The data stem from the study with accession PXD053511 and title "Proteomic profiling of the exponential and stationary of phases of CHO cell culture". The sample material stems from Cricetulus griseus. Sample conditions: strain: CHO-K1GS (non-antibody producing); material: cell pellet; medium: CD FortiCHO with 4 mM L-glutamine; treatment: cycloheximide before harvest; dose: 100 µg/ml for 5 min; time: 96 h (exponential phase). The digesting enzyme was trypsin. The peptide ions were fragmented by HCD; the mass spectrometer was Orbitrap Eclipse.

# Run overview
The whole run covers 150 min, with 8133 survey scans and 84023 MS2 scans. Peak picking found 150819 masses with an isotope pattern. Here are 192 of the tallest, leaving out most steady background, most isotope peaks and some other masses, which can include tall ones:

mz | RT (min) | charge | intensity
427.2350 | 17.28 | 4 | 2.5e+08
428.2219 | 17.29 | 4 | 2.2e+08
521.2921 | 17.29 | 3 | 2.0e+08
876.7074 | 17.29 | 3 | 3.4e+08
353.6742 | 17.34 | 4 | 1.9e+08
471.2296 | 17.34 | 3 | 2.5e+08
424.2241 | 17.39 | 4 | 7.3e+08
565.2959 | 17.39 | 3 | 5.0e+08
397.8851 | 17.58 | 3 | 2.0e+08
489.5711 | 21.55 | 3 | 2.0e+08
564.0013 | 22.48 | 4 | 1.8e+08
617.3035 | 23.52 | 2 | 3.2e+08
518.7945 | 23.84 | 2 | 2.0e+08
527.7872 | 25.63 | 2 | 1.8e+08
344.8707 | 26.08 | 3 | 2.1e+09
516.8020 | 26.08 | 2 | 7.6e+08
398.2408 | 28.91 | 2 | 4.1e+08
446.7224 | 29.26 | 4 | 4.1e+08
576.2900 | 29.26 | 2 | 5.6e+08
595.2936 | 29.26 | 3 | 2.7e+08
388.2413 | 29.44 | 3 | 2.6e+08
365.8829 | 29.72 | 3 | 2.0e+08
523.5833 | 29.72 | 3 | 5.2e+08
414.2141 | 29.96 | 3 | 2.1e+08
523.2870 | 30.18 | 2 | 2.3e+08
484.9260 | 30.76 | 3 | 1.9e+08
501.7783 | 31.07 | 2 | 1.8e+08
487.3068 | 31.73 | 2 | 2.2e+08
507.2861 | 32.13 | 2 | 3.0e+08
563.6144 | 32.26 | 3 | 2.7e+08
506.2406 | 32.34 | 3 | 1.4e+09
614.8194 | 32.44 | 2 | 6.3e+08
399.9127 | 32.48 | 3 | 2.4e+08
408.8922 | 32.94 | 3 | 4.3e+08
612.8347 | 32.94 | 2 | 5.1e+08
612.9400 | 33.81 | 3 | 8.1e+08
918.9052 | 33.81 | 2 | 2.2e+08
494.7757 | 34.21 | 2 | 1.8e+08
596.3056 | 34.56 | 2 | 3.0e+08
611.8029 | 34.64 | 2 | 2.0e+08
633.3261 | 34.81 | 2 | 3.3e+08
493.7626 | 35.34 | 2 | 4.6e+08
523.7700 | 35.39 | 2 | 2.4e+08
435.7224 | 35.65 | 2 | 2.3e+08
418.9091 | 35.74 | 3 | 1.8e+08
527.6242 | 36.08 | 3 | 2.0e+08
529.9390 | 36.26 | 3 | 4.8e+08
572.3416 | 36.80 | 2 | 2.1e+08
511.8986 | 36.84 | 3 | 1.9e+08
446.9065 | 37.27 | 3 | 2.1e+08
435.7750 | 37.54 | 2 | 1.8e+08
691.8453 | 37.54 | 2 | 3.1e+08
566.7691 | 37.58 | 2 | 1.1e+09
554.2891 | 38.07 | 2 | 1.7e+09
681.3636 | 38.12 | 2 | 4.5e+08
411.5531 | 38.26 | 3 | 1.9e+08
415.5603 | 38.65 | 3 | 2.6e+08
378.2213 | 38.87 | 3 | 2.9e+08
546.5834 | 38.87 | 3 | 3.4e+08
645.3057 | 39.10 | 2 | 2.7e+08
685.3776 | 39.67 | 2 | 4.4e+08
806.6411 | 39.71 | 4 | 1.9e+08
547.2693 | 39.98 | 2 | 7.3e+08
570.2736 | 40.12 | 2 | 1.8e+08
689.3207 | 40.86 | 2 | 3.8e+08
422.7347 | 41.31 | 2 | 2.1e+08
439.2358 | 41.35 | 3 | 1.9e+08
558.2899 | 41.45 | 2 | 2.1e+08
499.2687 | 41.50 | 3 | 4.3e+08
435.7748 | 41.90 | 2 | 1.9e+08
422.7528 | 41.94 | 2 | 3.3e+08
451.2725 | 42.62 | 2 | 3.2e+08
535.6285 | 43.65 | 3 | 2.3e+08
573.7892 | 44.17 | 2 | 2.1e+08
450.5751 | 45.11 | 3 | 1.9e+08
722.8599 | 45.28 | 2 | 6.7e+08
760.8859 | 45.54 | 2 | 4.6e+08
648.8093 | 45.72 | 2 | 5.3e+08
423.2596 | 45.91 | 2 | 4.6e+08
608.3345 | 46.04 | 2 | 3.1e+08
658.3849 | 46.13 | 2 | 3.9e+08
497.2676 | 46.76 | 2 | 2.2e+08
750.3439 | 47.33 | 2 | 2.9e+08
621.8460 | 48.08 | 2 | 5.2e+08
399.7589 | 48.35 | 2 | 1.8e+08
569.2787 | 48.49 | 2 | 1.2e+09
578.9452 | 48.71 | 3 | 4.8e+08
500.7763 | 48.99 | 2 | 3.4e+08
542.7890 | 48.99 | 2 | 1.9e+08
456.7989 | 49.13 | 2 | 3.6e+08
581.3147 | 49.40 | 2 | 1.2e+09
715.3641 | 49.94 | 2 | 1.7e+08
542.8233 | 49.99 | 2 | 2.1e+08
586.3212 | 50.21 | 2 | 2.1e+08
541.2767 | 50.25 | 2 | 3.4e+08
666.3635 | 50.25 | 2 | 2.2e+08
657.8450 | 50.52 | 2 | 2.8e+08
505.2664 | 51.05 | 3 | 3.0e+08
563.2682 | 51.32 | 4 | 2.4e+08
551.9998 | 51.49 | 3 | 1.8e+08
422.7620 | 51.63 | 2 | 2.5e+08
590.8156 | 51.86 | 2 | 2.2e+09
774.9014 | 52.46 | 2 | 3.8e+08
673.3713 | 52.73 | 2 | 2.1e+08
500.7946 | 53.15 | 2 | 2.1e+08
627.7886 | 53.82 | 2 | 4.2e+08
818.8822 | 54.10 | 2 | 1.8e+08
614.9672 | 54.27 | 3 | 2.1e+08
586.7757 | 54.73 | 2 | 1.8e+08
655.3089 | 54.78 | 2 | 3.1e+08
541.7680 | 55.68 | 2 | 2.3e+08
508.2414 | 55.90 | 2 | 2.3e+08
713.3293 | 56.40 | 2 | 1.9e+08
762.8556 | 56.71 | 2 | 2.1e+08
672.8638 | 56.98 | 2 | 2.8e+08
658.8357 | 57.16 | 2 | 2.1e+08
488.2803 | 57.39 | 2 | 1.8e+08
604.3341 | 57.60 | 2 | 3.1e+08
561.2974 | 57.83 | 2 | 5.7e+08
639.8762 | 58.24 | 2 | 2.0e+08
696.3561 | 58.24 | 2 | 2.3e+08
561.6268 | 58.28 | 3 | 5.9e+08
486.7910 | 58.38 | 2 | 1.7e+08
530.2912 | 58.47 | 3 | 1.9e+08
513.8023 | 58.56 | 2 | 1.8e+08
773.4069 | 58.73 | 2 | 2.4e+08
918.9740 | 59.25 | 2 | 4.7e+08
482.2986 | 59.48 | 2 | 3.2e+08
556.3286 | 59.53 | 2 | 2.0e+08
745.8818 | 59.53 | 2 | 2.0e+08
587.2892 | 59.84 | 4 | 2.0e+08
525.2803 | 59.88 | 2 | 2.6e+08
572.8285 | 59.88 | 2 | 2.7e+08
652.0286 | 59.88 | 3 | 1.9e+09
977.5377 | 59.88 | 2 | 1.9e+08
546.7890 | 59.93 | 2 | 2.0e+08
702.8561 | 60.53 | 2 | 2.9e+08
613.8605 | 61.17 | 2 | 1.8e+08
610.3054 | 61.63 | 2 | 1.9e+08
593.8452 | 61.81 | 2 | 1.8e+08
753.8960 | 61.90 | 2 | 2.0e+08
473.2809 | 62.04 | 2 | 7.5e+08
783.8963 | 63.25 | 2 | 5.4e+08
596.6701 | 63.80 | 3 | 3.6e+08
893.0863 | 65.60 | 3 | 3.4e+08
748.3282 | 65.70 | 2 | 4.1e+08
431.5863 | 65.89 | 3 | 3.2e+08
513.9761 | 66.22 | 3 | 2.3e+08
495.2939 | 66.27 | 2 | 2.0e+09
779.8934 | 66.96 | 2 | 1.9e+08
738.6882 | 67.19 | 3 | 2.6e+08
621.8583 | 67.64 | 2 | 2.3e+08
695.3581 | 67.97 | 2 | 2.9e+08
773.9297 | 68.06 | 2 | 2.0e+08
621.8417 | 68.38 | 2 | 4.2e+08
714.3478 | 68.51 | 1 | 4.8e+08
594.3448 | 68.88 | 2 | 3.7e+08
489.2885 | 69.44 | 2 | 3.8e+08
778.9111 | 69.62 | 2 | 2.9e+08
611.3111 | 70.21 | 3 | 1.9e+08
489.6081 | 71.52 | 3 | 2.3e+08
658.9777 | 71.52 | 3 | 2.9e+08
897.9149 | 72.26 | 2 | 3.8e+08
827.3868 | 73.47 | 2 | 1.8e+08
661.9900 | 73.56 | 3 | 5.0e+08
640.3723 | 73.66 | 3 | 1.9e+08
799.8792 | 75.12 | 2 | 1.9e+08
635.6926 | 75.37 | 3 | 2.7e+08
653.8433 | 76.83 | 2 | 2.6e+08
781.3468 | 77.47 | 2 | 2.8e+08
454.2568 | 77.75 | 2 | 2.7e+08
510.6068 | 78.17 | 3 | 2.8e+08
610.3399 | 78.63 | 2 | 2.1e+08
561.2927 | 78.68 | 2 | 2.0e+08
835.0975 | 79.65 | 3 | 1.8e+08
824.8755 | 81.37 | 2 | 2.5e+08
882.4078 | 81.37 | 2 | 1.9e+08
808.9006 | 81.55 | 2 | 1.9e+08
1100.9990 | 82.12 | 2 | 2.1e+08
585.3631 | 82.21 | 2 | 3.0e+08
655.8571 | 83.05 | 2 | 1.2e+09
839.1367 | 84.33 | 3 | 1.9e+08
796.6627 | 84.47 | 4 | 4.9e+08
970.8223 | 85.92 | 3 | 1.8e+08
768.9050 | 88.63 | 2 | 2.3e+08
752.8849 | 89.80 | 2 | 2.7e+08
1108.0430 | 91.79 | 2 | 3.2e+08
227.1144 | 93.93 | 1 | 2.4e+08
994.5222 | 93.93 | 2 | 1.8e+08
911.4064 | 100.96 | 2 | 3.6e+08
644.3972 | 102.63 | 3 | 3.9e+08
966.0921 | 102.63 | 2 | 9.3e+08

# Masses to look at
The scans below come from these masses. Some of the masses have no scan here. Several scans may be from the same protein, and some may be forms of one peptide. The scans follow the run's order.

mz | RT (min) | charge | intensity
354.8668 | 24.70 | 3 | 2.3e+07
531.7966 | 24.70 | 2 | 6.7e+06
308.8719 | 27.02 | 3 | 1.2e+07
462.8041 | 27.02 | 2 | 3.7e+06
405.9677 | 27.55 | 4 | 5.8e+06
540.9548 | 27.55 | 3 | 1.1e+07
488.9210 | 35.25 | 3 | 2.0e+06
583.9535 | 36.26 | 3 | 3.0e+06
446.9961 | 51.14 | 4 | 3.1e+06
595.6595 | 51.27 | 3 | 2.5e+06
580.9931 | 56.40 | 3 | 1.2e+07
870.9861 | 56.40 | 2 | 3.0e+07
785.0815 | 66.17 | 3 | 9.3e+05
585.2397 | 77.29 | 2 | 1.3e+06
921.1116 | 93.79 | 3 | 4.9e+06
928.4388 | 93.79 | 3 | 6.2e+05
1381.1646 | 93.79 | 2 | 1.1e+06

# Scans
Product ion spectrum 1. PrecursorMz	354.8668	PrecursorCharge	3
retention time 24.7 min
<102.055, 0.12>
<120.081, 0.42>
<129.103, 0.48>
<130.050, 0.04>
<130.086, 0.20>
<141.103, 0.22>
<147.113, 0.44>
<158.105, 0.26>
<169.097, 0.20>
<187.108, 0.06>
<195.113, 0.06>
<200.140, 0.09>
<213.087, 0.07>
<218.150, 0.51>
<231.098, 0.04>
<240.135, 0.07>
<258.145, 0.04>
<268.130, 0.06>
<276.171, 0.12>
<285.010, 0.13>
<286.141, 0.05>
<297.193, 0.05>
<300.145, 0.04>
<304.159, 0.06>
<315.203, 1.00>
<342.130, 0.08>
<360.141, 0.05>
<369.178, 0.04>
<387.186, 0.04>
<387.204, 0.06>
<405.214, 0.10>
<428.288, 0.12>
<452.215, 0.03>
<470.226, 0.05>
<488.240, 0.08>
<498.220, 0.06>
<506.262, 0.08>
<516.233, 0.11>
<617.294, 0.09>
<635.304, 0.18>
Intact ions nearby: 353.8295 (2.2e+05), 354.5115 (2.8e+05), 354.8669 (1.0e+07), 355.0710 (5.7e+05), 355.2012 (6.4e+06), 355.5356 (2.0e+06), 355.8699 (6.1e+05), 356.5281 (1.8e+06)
Sequences that fit:
- FKETELPAK (65%)
- FKETEIPAK (30%)
From: Plectin (LOC113834516, A0A8C2MMF7)
Fragment matches for the first candidate: E immonium at 102.06, F immonium at 120.08, y1-H2O at 129.10, y1-NH3 at 130.09, internal-PA-CO at 141.10, y1 at 147.11, y3++ at 158.11, internal-PA at 169.10, y2-H2O at 200.14, internal-ET-H2O at 213.09, y2 at 218.15, internal-ET at 231.10, internal-KE-H2O at 240.14, internal-KE at 258.15, b2 at 276.17, y3-H2O at 297.19, y3 at 315.20, internal-ETE-H2O at 342.13, internal-ETE at 360.14, b3-H2O at 387.20, b3 at 405.21, y4 at 428.29, internal-KETE at 488.24, b4 at 506.26, b5-H2O at 617.29, b5 at 635.30

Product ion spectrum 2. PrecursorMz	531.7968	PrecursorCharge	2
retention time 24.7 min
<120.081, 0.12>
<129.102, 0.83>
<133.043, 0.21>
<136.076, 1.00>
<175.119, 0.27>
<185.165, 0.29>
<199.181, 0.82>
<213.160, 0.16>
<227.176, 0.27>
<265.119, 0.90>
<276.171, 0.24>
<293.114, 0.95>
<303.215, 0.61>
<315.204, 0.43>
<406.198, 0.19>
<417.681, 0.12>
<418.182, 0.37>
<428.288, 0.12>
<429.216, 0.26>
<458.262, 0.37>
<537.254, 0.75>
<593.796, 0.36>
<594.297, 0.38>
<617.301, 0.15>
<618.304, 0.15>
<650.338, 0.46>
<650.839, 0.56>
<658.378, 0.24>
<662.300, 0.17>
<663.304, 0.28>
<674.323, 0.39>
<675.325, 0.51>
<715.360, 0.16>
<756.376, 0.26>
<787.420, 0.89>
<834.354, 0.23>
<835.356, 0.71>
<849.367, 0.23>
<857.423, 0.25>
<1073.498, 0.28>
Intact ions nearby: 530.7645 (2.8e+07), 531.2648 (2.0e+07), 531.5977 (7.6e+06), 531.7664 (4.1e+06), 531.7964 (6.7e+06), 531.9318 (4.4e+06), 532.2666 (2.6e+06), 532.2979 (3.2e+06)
Sequences that fit:
- FKETELPAK (65%)
- FKETEIPAK (30%)
From: Plectin (LOC113834516, A0A8C2MMF7)
Fragment matches for the first candidate: F immonium at 120.08, y1-H2O at 129.10, b2 at 276.17, y3 at 315.20, y4 at 428.29, y8++ at 458.26, y6 at 658.38, y7 at 787.42

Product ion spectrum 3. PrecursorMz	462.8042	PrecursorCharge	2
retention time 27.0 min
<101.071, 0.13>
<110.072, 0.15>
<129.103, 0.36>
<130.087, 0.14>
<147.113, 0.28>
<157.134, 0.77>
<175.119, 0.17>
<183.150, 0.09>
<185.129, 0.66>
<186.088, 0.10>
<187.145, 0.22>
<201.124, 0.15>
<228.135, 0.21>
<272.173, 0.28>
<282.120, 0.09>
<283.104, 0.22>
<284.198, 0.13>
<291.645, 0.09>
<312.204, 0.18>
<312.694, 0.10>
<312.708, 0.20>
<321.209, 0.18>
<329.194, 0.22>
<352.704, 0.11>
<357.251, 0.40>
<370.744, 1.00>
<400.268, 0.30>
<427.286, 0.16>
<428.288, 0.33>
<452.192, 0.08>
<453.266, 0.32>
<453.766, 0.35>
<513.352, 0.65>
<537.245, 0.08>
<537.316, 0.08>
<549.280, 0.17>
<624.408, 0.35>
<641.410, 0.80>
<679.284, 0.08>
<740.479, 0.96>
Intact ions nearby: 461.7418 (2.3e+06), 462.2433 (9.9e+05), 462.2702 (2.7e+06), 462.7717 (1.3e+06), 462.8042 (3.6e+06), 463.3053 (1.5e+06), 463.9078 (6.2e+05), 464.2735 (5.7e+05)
Sequences that fit:
- AIVQLKPR (99%)
From: Plectin (LOC113834516, A0A8C2MMF7)
Fragment matches: Q immonium at 101.07, a2 at 157.13, y1 at 175.12, b2 at 185.13, internal-VQ at 228.14, y2 at 272.17, b3 at 284.20, y5-NH3++ at 312.69, y5++ at 321.21, y6++ at 370.74, y3 at 400.27, y7++ at 427.29, y4 at 513.35, y5 at 641.41, y6 at 740.48

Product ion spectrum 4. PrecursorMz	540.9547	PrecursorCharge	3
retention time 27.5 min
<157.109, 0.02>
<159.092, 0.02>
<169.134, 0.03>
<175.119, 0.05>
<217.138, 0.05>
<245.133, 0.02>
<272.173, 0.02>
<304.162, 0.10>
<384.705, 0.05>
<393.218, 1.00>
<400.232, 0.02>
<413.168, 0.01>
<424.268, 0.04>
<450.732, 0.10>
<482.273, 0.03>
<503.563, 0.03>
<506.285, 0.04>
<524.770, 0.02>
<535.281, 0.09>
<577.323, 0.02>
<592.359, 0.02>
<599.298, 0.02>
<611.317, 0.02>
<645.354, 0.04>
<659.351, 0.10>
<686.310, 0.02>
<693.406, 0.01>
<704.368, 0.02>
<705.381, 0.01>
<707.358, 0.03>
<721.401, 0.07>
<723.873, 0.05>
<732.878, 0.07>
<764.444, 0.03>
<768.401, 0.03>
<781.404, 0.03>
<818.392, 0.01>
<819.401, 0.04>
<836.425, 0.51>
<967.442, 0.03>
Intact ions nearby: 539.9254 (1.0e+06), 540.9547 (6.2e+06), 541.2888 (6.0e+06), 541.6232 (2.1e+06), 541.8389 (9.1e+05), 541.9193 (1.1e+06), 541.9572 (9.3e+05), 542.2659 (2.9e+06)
Sequences that fit:
- RGPLPAEDPVREER (99%)
From: Plectin (LOC113834516, A0A8C2MMF7)
Fragment matches: y1-H2O at 157.11, y1 at 175.12, y2 at 304.16, y6-NH3++ at 384.71, y6++ at 393.22, internal-PAED at 413.17, b4 at 424.27, y7++ at 450.73, internal-PVRE at 482.27, prec-NH3+++ at 535.28, b6 at 592.36, y10++ at 599.30, internal-PVREE at 611.32, b12++ at 659.35, a7 at 693.41, y12++ at 704.37, b7 at 721.40, b13++ at 723.87, y13++ at 732.88, y6-NH3 at 768.40, b8-NH3 at 819.40, b8 at 836.43

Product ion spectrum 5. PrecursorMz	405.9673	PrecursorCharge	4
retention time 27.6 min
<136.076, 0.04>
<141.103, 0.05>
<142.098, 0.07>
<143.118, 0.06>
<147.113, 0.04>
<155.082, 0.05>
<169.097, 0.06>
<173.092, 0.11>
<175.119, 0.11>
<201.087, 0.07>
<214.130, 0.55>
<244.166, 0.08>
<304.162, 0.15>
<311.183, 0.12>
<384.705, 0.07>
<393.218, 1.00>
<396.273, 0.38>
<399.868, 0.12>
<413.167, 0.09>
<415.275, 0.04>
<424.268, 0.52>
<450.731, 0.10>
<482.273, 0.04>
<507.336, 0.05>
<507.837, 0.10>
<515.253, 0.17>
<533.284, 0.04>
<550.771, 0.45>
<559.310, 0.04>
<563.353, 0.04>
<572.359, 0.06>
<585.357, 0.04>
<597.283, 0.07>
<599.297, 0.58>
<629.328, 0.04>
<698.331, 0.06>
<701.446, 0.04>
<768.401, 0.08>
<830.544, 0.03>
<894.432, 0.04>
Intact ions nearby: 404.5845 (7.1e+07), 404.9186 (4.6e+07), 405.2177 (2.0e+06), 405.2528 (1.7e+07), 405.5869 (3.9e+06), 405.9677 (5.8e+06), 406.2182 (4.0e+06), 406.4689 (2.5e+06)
Same neutral mass as scan 4, in a different charge state and at about the same time. Shared peaks include that scan's b4, y1, y2, y6++, y7++ and y10++.
Sequences that fit:
- RGPLPAEDPVREER (99%)
From: Plectin (LOC113834516, A0A8C2MMF7)
Fragment matches: internal-PA-CO at 141.10, internal-GP at 155.08, internal-PA at 169.10, internal-AE-CO at 173.09, y1 at 175.12, internal-AE at 201.09, b2 at 214.13, y2 at 304.16, b3 at 311.18, y6-NH3++ at 384.71, y6++ at 393.22, a4 at 396.27, y10+++ at 399.87, internal-PAED at 413.17, b4 at 424.27, y7++ at 450.73, internal-PVRE at 482.27, y8++ at 515.25, y9++ at 550.77, y10++ at 599.30, y6-NH3 at 768.40

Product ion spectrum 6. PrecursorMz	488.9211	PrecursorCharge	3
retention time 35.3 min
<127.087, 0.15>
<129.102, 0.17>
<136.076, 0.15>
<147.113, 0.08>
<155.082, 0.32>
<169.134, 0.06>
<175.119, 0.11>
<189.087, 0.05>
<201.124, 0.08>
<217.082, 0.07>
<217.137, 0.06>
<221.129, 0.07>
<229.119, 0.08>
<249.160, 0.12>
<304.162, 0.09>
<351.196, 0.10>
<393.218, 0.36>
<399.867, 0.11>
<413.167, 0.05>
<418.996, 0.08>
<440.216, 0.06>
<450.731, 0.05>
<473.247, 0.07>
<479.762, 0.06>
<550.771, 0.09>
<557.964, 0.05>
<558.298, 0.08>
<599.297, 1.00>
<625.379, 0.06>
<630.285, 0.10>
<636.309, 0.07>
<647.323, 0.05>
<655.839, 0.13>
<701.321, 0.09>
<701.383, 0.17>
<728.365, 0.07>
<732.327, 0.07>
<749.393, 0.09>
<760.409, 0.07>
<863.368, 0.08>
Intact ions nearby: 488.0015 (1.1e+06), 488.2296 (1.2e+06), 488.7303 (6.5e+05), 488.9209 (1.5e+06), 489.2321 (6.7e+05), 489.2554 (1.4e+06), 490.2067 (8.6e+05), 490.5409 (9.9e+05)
Against scan 5, the neutral mass is about 156.10 Da lighter. Shared peaks include that scan's y1, y2, y6++, y7++, y9++, y10++ and y10+++. Moved by the same mass: scan 5's b3 to 155.08 (b2 here).
Sequences that fit:
- GPLPAEDPVREER (99%)
From: Plectin (LOC113834516, A0A8C2MMF7)
Fragment matches: a2 at 127.09, b2 at 155.08, y1 at 175.12, y2 at 304.16, y6++ at 393.22, y10+++ at 399.87, internal-PAED at 413.17, y7++ at 450.73, y9++ at 550.77, y10++ at 599.30, y11-NH3++ at 647.32, y11++ at 655.84

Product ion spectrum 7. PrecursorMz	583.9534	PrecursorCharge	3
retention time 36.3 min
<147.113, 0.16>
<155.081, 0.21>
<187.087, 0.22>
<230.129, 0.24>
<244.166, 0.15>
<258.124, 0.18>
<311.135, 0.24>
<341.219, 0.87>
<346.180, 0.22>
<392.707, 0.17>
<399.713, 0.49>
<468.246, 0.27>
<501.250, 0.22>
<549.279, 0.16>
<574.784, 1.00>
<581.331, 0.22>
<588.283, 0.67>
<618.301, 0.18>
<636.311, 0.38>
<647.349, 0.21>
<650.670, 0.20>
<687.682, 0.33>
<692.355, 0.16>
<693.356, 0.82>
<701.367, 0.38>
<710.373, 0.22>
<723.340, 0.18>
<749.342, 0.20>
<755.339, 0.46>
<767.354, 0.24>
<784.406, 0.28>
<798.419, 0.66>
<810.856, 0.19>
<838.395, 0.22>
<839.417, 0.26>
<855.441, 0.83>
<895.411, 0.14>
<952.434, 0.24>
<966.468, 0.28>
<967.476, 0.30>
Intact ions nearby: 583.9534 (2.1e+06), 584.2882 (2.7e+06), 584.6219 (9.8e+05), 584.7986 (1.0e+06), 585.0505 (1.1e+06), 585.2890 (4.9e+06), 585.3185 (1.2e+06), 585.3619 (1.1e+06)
Sequences that fit:
- SPHVQSMQGPLSC(cam)PPK (99%)
From: Plectin (LOC113834516, A0A8C2MMF7)
Fragment matches: y1 at 147.11, internal-GP at 155.08, y2 at 244.17, y3 at 341.22, y7++ at 399.71, y4 at 501.25, b5 at 549.28, y5 at 588.28, b6-H2O at 618.30, b6 at 636.31, y6 at 701.37, b7-H2O at 749.34, b7 at 767.35, y7 at 798.42, y8 at 855.44, b8 at 895.41, b9 at 952.43, y9-NH3 at 966.47, y9-NH3 iso1 at 967.48

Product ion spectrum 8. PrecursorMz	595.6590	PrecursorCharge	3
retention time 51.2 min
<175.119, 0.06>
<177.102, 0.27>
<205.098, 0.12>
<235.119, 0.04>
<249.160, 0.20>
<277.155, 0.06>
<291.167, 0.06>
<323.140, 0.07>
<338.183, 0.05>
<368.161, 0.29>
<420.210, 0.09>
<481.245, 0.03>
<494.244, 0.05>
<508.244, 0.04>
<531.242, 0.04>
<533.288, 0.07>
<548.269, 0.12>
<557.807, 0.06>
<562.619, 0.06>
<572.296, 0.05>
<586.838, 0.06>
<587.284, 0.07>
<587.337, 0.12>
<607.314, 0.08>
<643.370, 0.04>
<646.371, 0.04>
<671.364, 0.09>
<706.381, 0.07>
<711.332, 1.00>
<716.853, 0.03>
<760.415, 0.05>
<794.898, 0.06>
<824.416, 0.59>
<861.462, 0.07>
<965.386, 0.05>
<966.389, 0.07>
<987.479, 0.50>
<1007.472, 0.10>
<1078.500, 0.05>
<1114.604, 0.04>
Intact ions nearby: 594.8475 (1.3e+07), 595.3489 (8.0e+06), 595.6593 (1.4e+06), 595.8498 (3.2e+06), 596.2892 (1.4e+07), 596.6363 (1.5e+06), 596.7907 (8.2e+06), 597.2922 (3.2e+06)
Sequences that fit:
- SLHPHVPGVTNLQVMR (90%)
From: Plectin (LOC113834516, A0A8C2MMF7)
Fragment matches: y1 at 175.12, b3 at 338.18, y4 at 533.29, y10++ at 557.81, b5 at 572.30, a6 at 643.37, y5 at 646.37, b6 at 671.36, y6 at 760.42, y7 at 861.46, y10 at 1114.60
Probably mixed in: GFYIYQEGSK/2 at m/z 596.29, with b2 at 205.10, y3 at 291.17, b3 at 368.16, y4 at 420.21, b4 at 481.25, y5 at 548.27, y6 at 711.33, y7 at 824.42, y8 at 987.48

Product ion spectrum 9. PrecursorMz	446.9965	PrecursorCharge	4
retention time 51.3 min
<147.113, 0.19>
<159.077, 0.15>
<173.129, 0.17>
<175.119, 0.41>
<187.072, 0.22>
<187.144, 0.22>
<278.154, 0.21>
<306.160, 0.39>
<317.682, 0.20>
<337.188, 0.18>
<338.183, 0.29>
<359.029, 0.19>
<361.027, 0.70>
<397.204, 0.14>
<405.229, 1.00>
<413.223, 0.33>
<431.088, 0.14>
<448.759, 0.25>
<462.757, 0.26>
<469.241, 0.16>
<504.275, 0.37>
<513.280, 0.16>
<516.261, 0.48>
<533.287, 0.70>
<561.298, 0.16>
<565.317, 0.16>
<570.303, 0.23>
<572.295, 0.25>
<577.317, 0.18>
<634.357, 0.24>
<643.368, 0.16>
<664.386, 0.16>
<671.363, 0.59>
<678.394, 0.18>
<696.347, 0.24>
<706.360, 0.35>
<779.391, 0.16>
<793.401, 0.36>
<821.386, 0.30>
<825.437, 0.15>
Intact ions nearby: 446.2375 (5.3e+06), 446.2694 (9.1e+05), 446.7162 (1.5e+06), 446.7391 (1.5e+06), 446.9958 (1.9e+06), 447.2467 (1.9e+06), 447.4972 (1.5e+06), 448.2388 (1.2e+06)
The same neutral mass as scan 8, at another charge and at about the same time. Shared peaks include that scan's b3, b5, b6, y1 and y4.
Sequences that fit:
- SLHPHVPGVTNLQVMR (99%)
From: Plectin (LOC113834516, A0A8C2MMF7)
Fragment matches: a2 at 173.13, y1 at 175.12, y2 at 306.16, b3 at 338.18, y3 at 405.23, b8++ at 413.22, b9++ at 462.76, internal-PGVTN at 469.24, b10-H2O++ at 504.28, b10++ at 513.28, y4-NH3 at 516.26, y4 at 533.29, b11-H2O++ at 561.30, b11++ at 570.30, b5 at 572.30, a6 at 643.37, b6 at 671.36, b8 at 825.44

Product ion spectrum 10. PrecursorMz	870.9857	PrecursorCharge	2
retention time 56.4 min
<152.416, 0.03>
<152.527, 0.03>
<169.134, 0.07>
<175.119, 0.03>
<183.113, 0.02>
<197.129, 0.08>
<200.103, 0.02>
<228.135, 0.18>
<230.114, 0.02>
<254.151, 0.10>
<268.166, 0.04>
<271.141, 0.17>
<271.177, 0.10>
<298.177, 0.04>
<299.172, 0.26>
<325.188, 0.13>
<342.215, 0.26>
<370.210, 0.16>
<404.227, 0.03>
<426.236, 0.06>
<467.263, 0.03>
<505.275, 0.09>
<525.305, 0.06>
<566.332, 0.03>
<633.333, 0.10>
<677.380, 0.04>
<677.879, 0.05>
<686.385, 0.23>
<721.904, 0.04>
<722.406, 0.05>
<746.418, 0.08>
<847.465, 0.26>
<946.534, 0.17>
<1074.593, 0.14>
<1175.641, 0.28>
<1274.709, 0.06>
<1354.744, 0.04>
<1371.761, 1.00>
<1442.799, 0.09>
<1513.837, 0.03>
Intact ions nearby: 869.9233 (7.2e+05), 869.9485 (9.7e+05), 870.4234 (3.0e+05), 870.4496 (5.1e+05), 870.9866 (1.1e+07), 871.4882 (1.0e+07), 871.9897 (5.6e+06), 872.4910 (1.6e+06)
Sequences that fit:
- AGVAAPVTQVTLQTTQR (99%)
From: Plectin (LOC113834516, A0A8C2MMF7)
Fragment matches: internal-PV-CO at 169.13, y1 at 175.12, internal-PV at 197.13, b3 at 228.14, internal-TQ at 230.11, internal-APV at 268.17, a4 at 271.18, internal-PVT at 298.18, b4 at 299.17, a5 at 342.22, b5 at 370.21, y3 at 404.23, internal-PVTQ at 426.24, b6 at 467.26, y4 at 505.28, internal-PVTQV at 525.31, b7 at 566.33, y5 at 633.33, y12-H2O++ at 677.38, y12-NH3++ at 677.88, y12++ at 686.39, y13++ at 721.90, y13++ iso1 at 722.41, y6 at 746.42, y7 at 847.47, y8 at 946.53, y9 at 1074.59, y10 at 1175.64, y11 at 1274.71, y12-NH3 at 1354.74, y12 at 1371.76, y13 at 1442.80, y14 at 1513.84

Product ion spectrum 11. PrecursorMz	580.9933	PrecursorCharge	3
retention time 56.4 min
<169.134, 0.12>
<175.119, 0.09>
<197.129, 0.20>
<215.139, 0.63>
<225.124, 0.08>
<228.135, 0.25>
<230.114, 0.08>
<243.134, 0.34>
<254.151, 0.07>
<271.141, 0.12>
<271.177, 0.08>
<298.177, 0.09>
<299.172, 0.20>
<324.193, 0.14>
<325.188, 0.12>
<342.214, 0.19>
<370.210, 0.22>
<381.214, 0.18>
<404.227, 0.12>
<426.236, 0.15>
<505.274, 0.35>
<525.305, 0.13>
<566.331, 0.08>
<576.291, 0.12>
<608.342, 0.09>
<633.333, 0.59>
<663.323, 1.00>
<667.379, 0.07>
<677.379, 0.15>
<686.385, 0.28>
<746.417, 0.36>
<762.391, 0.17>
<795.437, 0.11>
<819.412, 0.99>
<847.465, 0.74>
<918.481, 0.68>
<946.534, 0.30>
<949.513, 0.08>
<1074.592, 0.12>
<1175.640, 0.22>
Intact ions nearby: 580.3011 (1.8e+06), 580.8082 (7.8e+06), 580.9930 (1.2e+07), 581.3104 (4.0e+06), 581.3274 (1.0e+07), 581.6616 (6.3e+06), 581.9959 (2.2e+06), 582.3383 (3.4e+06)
Same neutral mass as scan 10, in a different charge state and at about the same time. Shared peaks include that scan's y4, y5, y6, y7, y8, y9, y10 and y12++.
Sequences that fit:
- AGVAAPVTQVTLQTTQR (99%)
From: Plectin (LOC113834516, A0A8C2MMF7)
Fragment matches: internal-PV-CO at 169.13, y1 at 175.12, internal-PV at 197.13, internal-TL at 215.14, b3 at 228.14, internal-TQ at 230.11, a4 at 271.18, internal-PVT at 298.18, b4 at 299.17, a5 at 342.21, b5 at 370.21, y3 at 404.23, internal-PVTQ at 426.24, y4 at 505.27, internal-PVTQV at 525.31, b7 at 566.33, y5 at 633.33, b8 at 667.38, y12-H2O++ at 677.38, y12++ at 686.39, y6 at 746.42, b9 at 795.44, y7 at 847.47, y8 at 946.53, y9 at 1074.59, y10 at 1175.64
Probably mixed in: EIVGVSTNWR/2 at m/z 580.81, with b2 at 243.13, y4 at 576.29, y5 at 663.32, y6 at 762.39, y7 at 819.41, y8 at 918.48

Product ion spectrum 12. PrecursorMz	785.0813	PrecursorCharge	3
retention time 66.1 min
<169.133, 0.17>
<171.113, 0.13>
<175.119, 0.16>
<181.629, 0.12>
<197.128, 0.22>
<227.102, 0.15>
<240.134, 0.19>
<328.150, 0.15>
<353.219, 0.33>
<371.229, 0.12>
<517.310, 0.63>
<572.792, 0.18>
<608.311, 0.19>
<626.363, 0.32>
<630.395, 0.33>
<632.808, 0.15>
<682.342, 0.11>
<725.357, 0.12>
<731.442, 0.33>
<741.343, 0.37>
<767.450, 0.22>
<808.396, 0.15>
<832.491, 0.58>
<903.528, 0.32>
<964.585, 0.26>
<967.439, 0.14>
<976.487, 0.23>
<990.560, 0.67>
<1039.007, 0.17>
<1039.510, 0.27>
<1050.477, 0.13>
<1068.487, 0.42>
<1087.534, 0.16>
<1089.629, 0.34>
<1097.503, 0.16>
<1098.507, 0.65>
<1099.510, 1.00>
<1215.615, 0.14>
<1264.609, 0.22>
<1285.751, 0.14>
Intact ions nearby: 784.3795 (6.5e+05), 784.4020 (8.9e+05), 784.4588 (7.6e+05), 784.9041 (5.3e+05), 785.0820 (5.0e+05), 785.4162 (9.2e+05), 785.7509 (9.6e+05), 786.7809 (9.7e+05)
Sequences that fit:
- KEPEEGAPETPVVSATTLGTLAR (99%)
From: Plectin (LOC113834516, A0A8C2MMF7)
Fragment matches: internal-PV-CO at 169.13, internal-LG at 171.11, y1 at 175.12, internal-PV at 197.13, internal-EP at 227.10, b2-H2O at 240.13, internal-PET at 328.15, y5 at 517.31, y6 at 630.40, b12++ at 632.81, b13++ at 682.34, y7 at 731.44, b7 at 741.34, y8 at 832.49, y9 at 903.53, b9 at 967.44, y10 at 990.56, b10-H2O at 1050.48, b10 at 1068.49, y11 at 1089.63, b12 at 1264.61, y13 at 1285.75

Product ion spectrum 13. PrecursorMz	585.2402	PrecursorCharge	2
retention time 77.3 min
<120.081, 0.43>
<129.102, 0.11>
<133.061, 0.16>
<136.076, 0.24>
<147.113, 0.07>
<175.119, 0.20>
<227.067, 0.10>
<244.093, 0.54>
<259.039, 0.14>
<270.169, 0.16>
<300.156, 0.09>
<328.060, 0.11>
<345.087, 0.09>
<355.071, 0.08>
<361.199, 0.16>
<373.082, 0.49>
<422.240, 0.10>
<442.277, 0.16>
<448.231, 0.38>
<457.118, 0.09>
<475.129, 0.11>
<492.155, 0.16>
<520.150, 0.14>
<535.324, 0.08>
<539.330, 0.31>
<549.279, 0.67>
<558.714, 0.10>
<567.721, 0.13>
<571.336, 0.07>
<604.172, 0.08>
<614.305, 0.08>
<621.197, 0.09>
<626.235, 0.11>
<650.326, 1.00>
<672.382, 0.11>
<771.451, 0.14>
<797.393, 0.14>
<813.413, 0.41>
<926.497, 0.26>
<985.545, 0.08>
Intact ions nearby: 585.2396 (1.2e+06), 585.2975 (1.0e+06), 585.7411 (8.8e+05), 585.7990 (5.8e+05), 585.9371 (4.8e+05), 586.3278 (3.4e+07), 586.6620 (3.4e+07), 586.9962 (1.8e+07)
Sequences that fit:
- C(pyrocam)DNFTTSWR (75%)
- something unlisted (25%)
From: Plectin (LOC113834516, A0A8C2MMF7), if the peptide is right
Fragment matches: F immonium at 120.08, y1 at 175.12, b2 at 259.04, a3 at 345.09, b3-H2O at 355.07, y2 at 361.20, b3 at 373.08, y3 at 448.23, a4 at 492.16, b4 at 520.15, y4 at 549.28, b5-NH3 at 604.17, b5 at 621.20, y5 at 650.33, y6 at 797.39

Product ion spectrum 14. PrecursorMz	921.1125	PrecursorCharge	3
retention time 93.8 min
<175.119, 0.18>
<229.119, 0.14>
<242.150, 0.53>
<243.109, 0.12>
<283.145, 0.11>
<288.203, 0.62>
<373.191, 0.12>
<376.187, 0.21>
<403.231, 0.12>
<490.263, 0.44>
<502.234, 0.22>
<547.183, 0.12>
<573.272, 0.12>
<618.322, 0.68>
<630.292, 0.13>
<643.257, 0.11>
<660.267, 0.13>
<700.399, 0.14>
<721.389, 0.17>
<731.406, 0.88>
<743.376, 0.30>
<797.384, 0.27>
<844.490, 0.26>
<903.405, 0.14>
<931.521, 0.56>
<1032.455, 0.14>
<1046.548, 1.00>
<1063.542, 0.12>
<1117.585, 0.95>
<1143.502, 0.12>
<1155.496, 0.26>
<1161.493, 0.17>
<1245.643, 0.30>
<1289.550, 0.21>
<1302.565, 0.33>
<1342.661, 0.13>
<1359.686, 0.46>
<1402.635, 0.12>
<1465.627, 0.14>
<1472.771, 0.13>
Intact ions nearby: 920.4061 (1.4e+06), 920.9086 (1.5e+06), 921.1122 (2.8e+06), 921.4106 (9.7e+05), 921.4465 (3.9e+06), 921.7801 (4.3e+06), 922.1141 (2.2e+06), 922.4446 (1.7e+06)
Sequences that fit:
- LQMEAGLC(cam)EEQLNQADSLLQSDIR (99%)
From: Plectin (LOC113834516, A0A8C2MMF7)
Fragment matches: y1 at 175.12, b2 at 242.15, internal-NQ at 243.11, y2 at 288.20, b3 at 373.19, y3 at 403.23, y4 at 490.26, b4 at 502.23, internal-C(cam)EEQ at 547.18, b5 at 573.27, y5 at 618.32, b6 at 630.29, y6 at 731.41, b7 at 743.38, y7 at 844.49, b8 at 903.41, y8 at 931.52, b9 at 1032.46, y9 at 1046.55, y10 at 1117.59, b10 at 1161.49, y11 at 1245.64, b11 at 1289.55, y12-NH3 at 1342.66, y12 at 1359.69, b12 at 1402.64, y13 at 1472.77
Probably mixed in: IDFYFDENPYFENK/2 at m/z 920.91, with b2 at 229.12, b3 at 376.19, y6 at 797.38, y9 at 1155.50, y10 at 1302.57, y11 at 1465.63

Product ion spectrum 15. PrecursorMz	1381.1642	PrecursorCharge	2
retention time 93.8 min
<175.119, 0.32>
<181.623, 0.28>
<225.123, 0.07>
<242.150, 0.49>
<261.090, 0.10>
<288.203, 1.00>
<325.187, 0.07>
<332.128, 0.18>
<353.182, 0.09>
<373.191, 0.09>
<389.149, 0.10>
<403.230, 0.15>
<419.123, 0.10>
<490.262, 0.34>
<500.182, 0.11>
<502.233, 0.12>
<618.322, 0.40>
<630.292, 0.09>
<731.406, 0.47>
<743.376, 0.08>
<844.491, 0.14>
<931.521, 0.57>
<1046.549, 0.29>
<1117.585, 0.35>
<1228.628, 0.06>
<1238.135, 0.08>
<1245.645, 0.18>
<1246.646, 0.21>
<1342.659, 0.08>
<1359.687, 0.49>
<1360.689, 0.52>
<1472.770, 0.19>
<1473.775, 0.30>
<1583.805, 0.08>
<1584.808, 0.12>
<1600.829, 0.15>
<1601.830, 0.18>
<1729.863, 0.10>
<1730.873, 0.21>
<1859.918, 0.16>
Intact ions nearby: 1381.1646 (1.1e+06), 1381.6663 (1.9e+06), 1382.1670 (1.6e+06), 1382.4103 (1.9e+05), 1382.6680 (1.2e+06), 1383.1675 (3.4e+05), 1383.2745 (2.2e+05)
The same neutral mass as scan 14, in a different charge state and at about the same time. The peaks in common include scan 14's y6, y7, y8, y9, y10, y11, y12 and y13.
Sequences that fit:
- LQMEAGLC(cam)EEQLNQADSLLQSDIR (99%)
From: Plectin (LOC113834516, A0A8C2MMF7)
Fragment matches: y1 at 175.12, b2-NH3 at 225.12, b2 at 242.15, internal-ME at 261.09, y2 at 288.20, internal-MEA at 332.13, b3 at 373.19, internal-QME at 389.15, y3 at 403.23, internal-C(cam)EE at 419.12, y4 at 490.26, b4 at 502.23, y5 at 618.32, b6 at 630.29, y6 at 731.41, b7 at 743.38, y7 at 844.49, y8 at 931.52, y9 at 1046.55, y10 at 1117.59, y11-NH3 at 1228.63, y11 at 1245.65, y11 iso1 at 1246.65, y12-NH3 at 1342.66, y12 at 1359.69, y12 iso1 at 1360.69, y13 at 1472.77, y13 iso1 at 1473.78, y14-NH3 at 1583.81, y14-NH3 iso1 at 1584.81, y14 at 1600.83, y14 iso1 at 1601.83, y15 at 1729.86

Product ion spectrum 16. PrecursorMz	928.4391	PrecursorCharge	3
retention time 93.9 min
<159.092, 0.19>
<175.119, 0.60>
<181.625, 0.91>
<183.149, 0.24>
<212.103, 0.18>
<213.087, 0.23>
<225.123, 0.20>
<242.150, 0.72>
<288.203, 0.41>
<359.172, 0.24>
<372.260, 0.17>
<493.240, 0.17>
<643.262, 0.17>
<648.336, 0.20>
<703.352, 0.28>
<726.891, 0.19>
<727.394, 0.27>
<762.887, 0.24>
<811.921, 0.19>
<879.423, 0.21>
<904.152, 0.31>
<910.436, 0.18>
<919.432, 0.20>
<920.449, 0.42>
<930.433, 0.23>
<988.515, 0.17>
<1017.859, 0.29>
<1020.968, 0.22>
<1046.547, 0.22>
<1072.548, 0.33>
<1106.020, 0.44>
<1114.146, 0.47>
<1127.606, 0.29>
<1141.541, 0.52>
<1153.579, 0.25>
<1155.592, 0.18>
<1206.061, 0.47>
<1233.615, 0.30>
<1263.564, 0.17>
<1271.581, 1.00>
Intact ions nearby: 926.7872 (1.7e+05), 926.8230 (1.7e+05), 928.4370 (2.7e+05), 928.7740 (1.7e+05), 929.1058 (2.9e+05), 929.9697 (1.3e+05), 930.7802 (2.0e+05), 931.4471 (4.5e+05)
Sequences that fit:
- LQMEAGLC(cam)EEQLNQADSLLQSDIR with a sodium ion in place of a proton (+21.982 Da) (unlocalised) (40%)
- something unlisted (60%)
From: Plectin (LOC113834516, A0A8C2MMF7), if the peptide is right
Fragment matches: y1 at 175.12, b2-NH3 at 225.12, b2 at 242.15, y2 at 288.20, y17++ at 1020.97, y9 at 1046.55, y19++ at 1106.02, y20++ at 1141.54, y21++ at 1206.06, y22++ at 1271.58

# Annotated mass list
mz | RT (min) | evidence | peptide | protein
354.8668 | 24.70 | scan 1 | FKETELPAK (I or L uncertain) | Plectin (A0A8C2MMF7)
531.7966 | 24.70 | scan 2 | FKETELPAK (I or L uncertain) | Plectin (A0A8C2MMF7)
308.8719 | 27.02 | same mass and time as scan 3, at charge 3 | AIVQLKPR | Plectin (A0A8C2MMF7)
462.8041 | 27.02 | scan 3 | AIVQLKPR | Plectin (A0A8C2MMF7)
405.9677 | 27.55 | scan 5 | RGPLPAEDPVREER | Plectin (A0A8C2MMF7)
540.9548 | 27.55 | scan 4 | RGPLPAEDPVREER | Plectin (A0A8C2MMF7)
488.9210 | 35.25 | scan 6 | GPLPAEDPVREER | Plectin (A0A8C2MMF7)
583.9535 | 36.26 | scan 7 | SPHVQSMQGPLSC(cam)PPK | Plectin (A0A8C2MMF7)
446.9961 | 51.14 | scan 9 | SLHPHVPGVTNLQVMR | Plectin (A0A8C2MMF7)
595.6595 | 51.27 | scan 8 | SLHPHVPGVTNLQVMR | Plectin (A0A8C2MMF7)
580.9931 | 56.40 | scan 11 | AGVAAPVTQVTLQTTQR | Plectin (A0A8C2MMF7)
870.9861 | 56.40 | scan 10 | AGVAAPVTQVTLQTTQR | Plectin (A0A8C2MMF7)
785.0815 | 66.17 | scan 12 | KEPEEGAPETPVVSATTLGTLAR | Plectin (A0A8C2MMF7)
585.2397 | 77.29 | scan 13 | C(pyrocam)DNFTTSWR (uncertain) | Plectin (A0A8C2MMF7), if the peptide is right
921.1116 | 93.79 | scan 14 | LQMEAGLC(cam)EEQLNQADSLLQSDIR | Plectin (A0A8C2MMF7)
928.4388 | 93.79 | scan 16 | LQMEAGLC(cam)EEQLNQADSLLQSDIR and a sodium ion in place of a proton (+21.982 Da), position not fixed by the fragments (only a guess) | Plectin (A0A8C2MMF7), if the peptide is right
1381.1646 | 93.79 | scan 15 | LQMEAGLC(cam)EEQLNQADSLLQSDIR | Plectin (A0A8C2MMF7)

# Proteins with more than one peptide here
- Scans 1, 2, 3, 4, 5, 6, 7, 8, 9, 10, 11, 12, 14 and 15: 9 peptides of Plectin (LOC113834516, A0A8C2MMF7). These scans cover residues 35-50, 114-143, 149-171, 472-480, 549-572, 642-658 and 935-942 of its 4692 residues. Scans 13 and 16 may belong here too.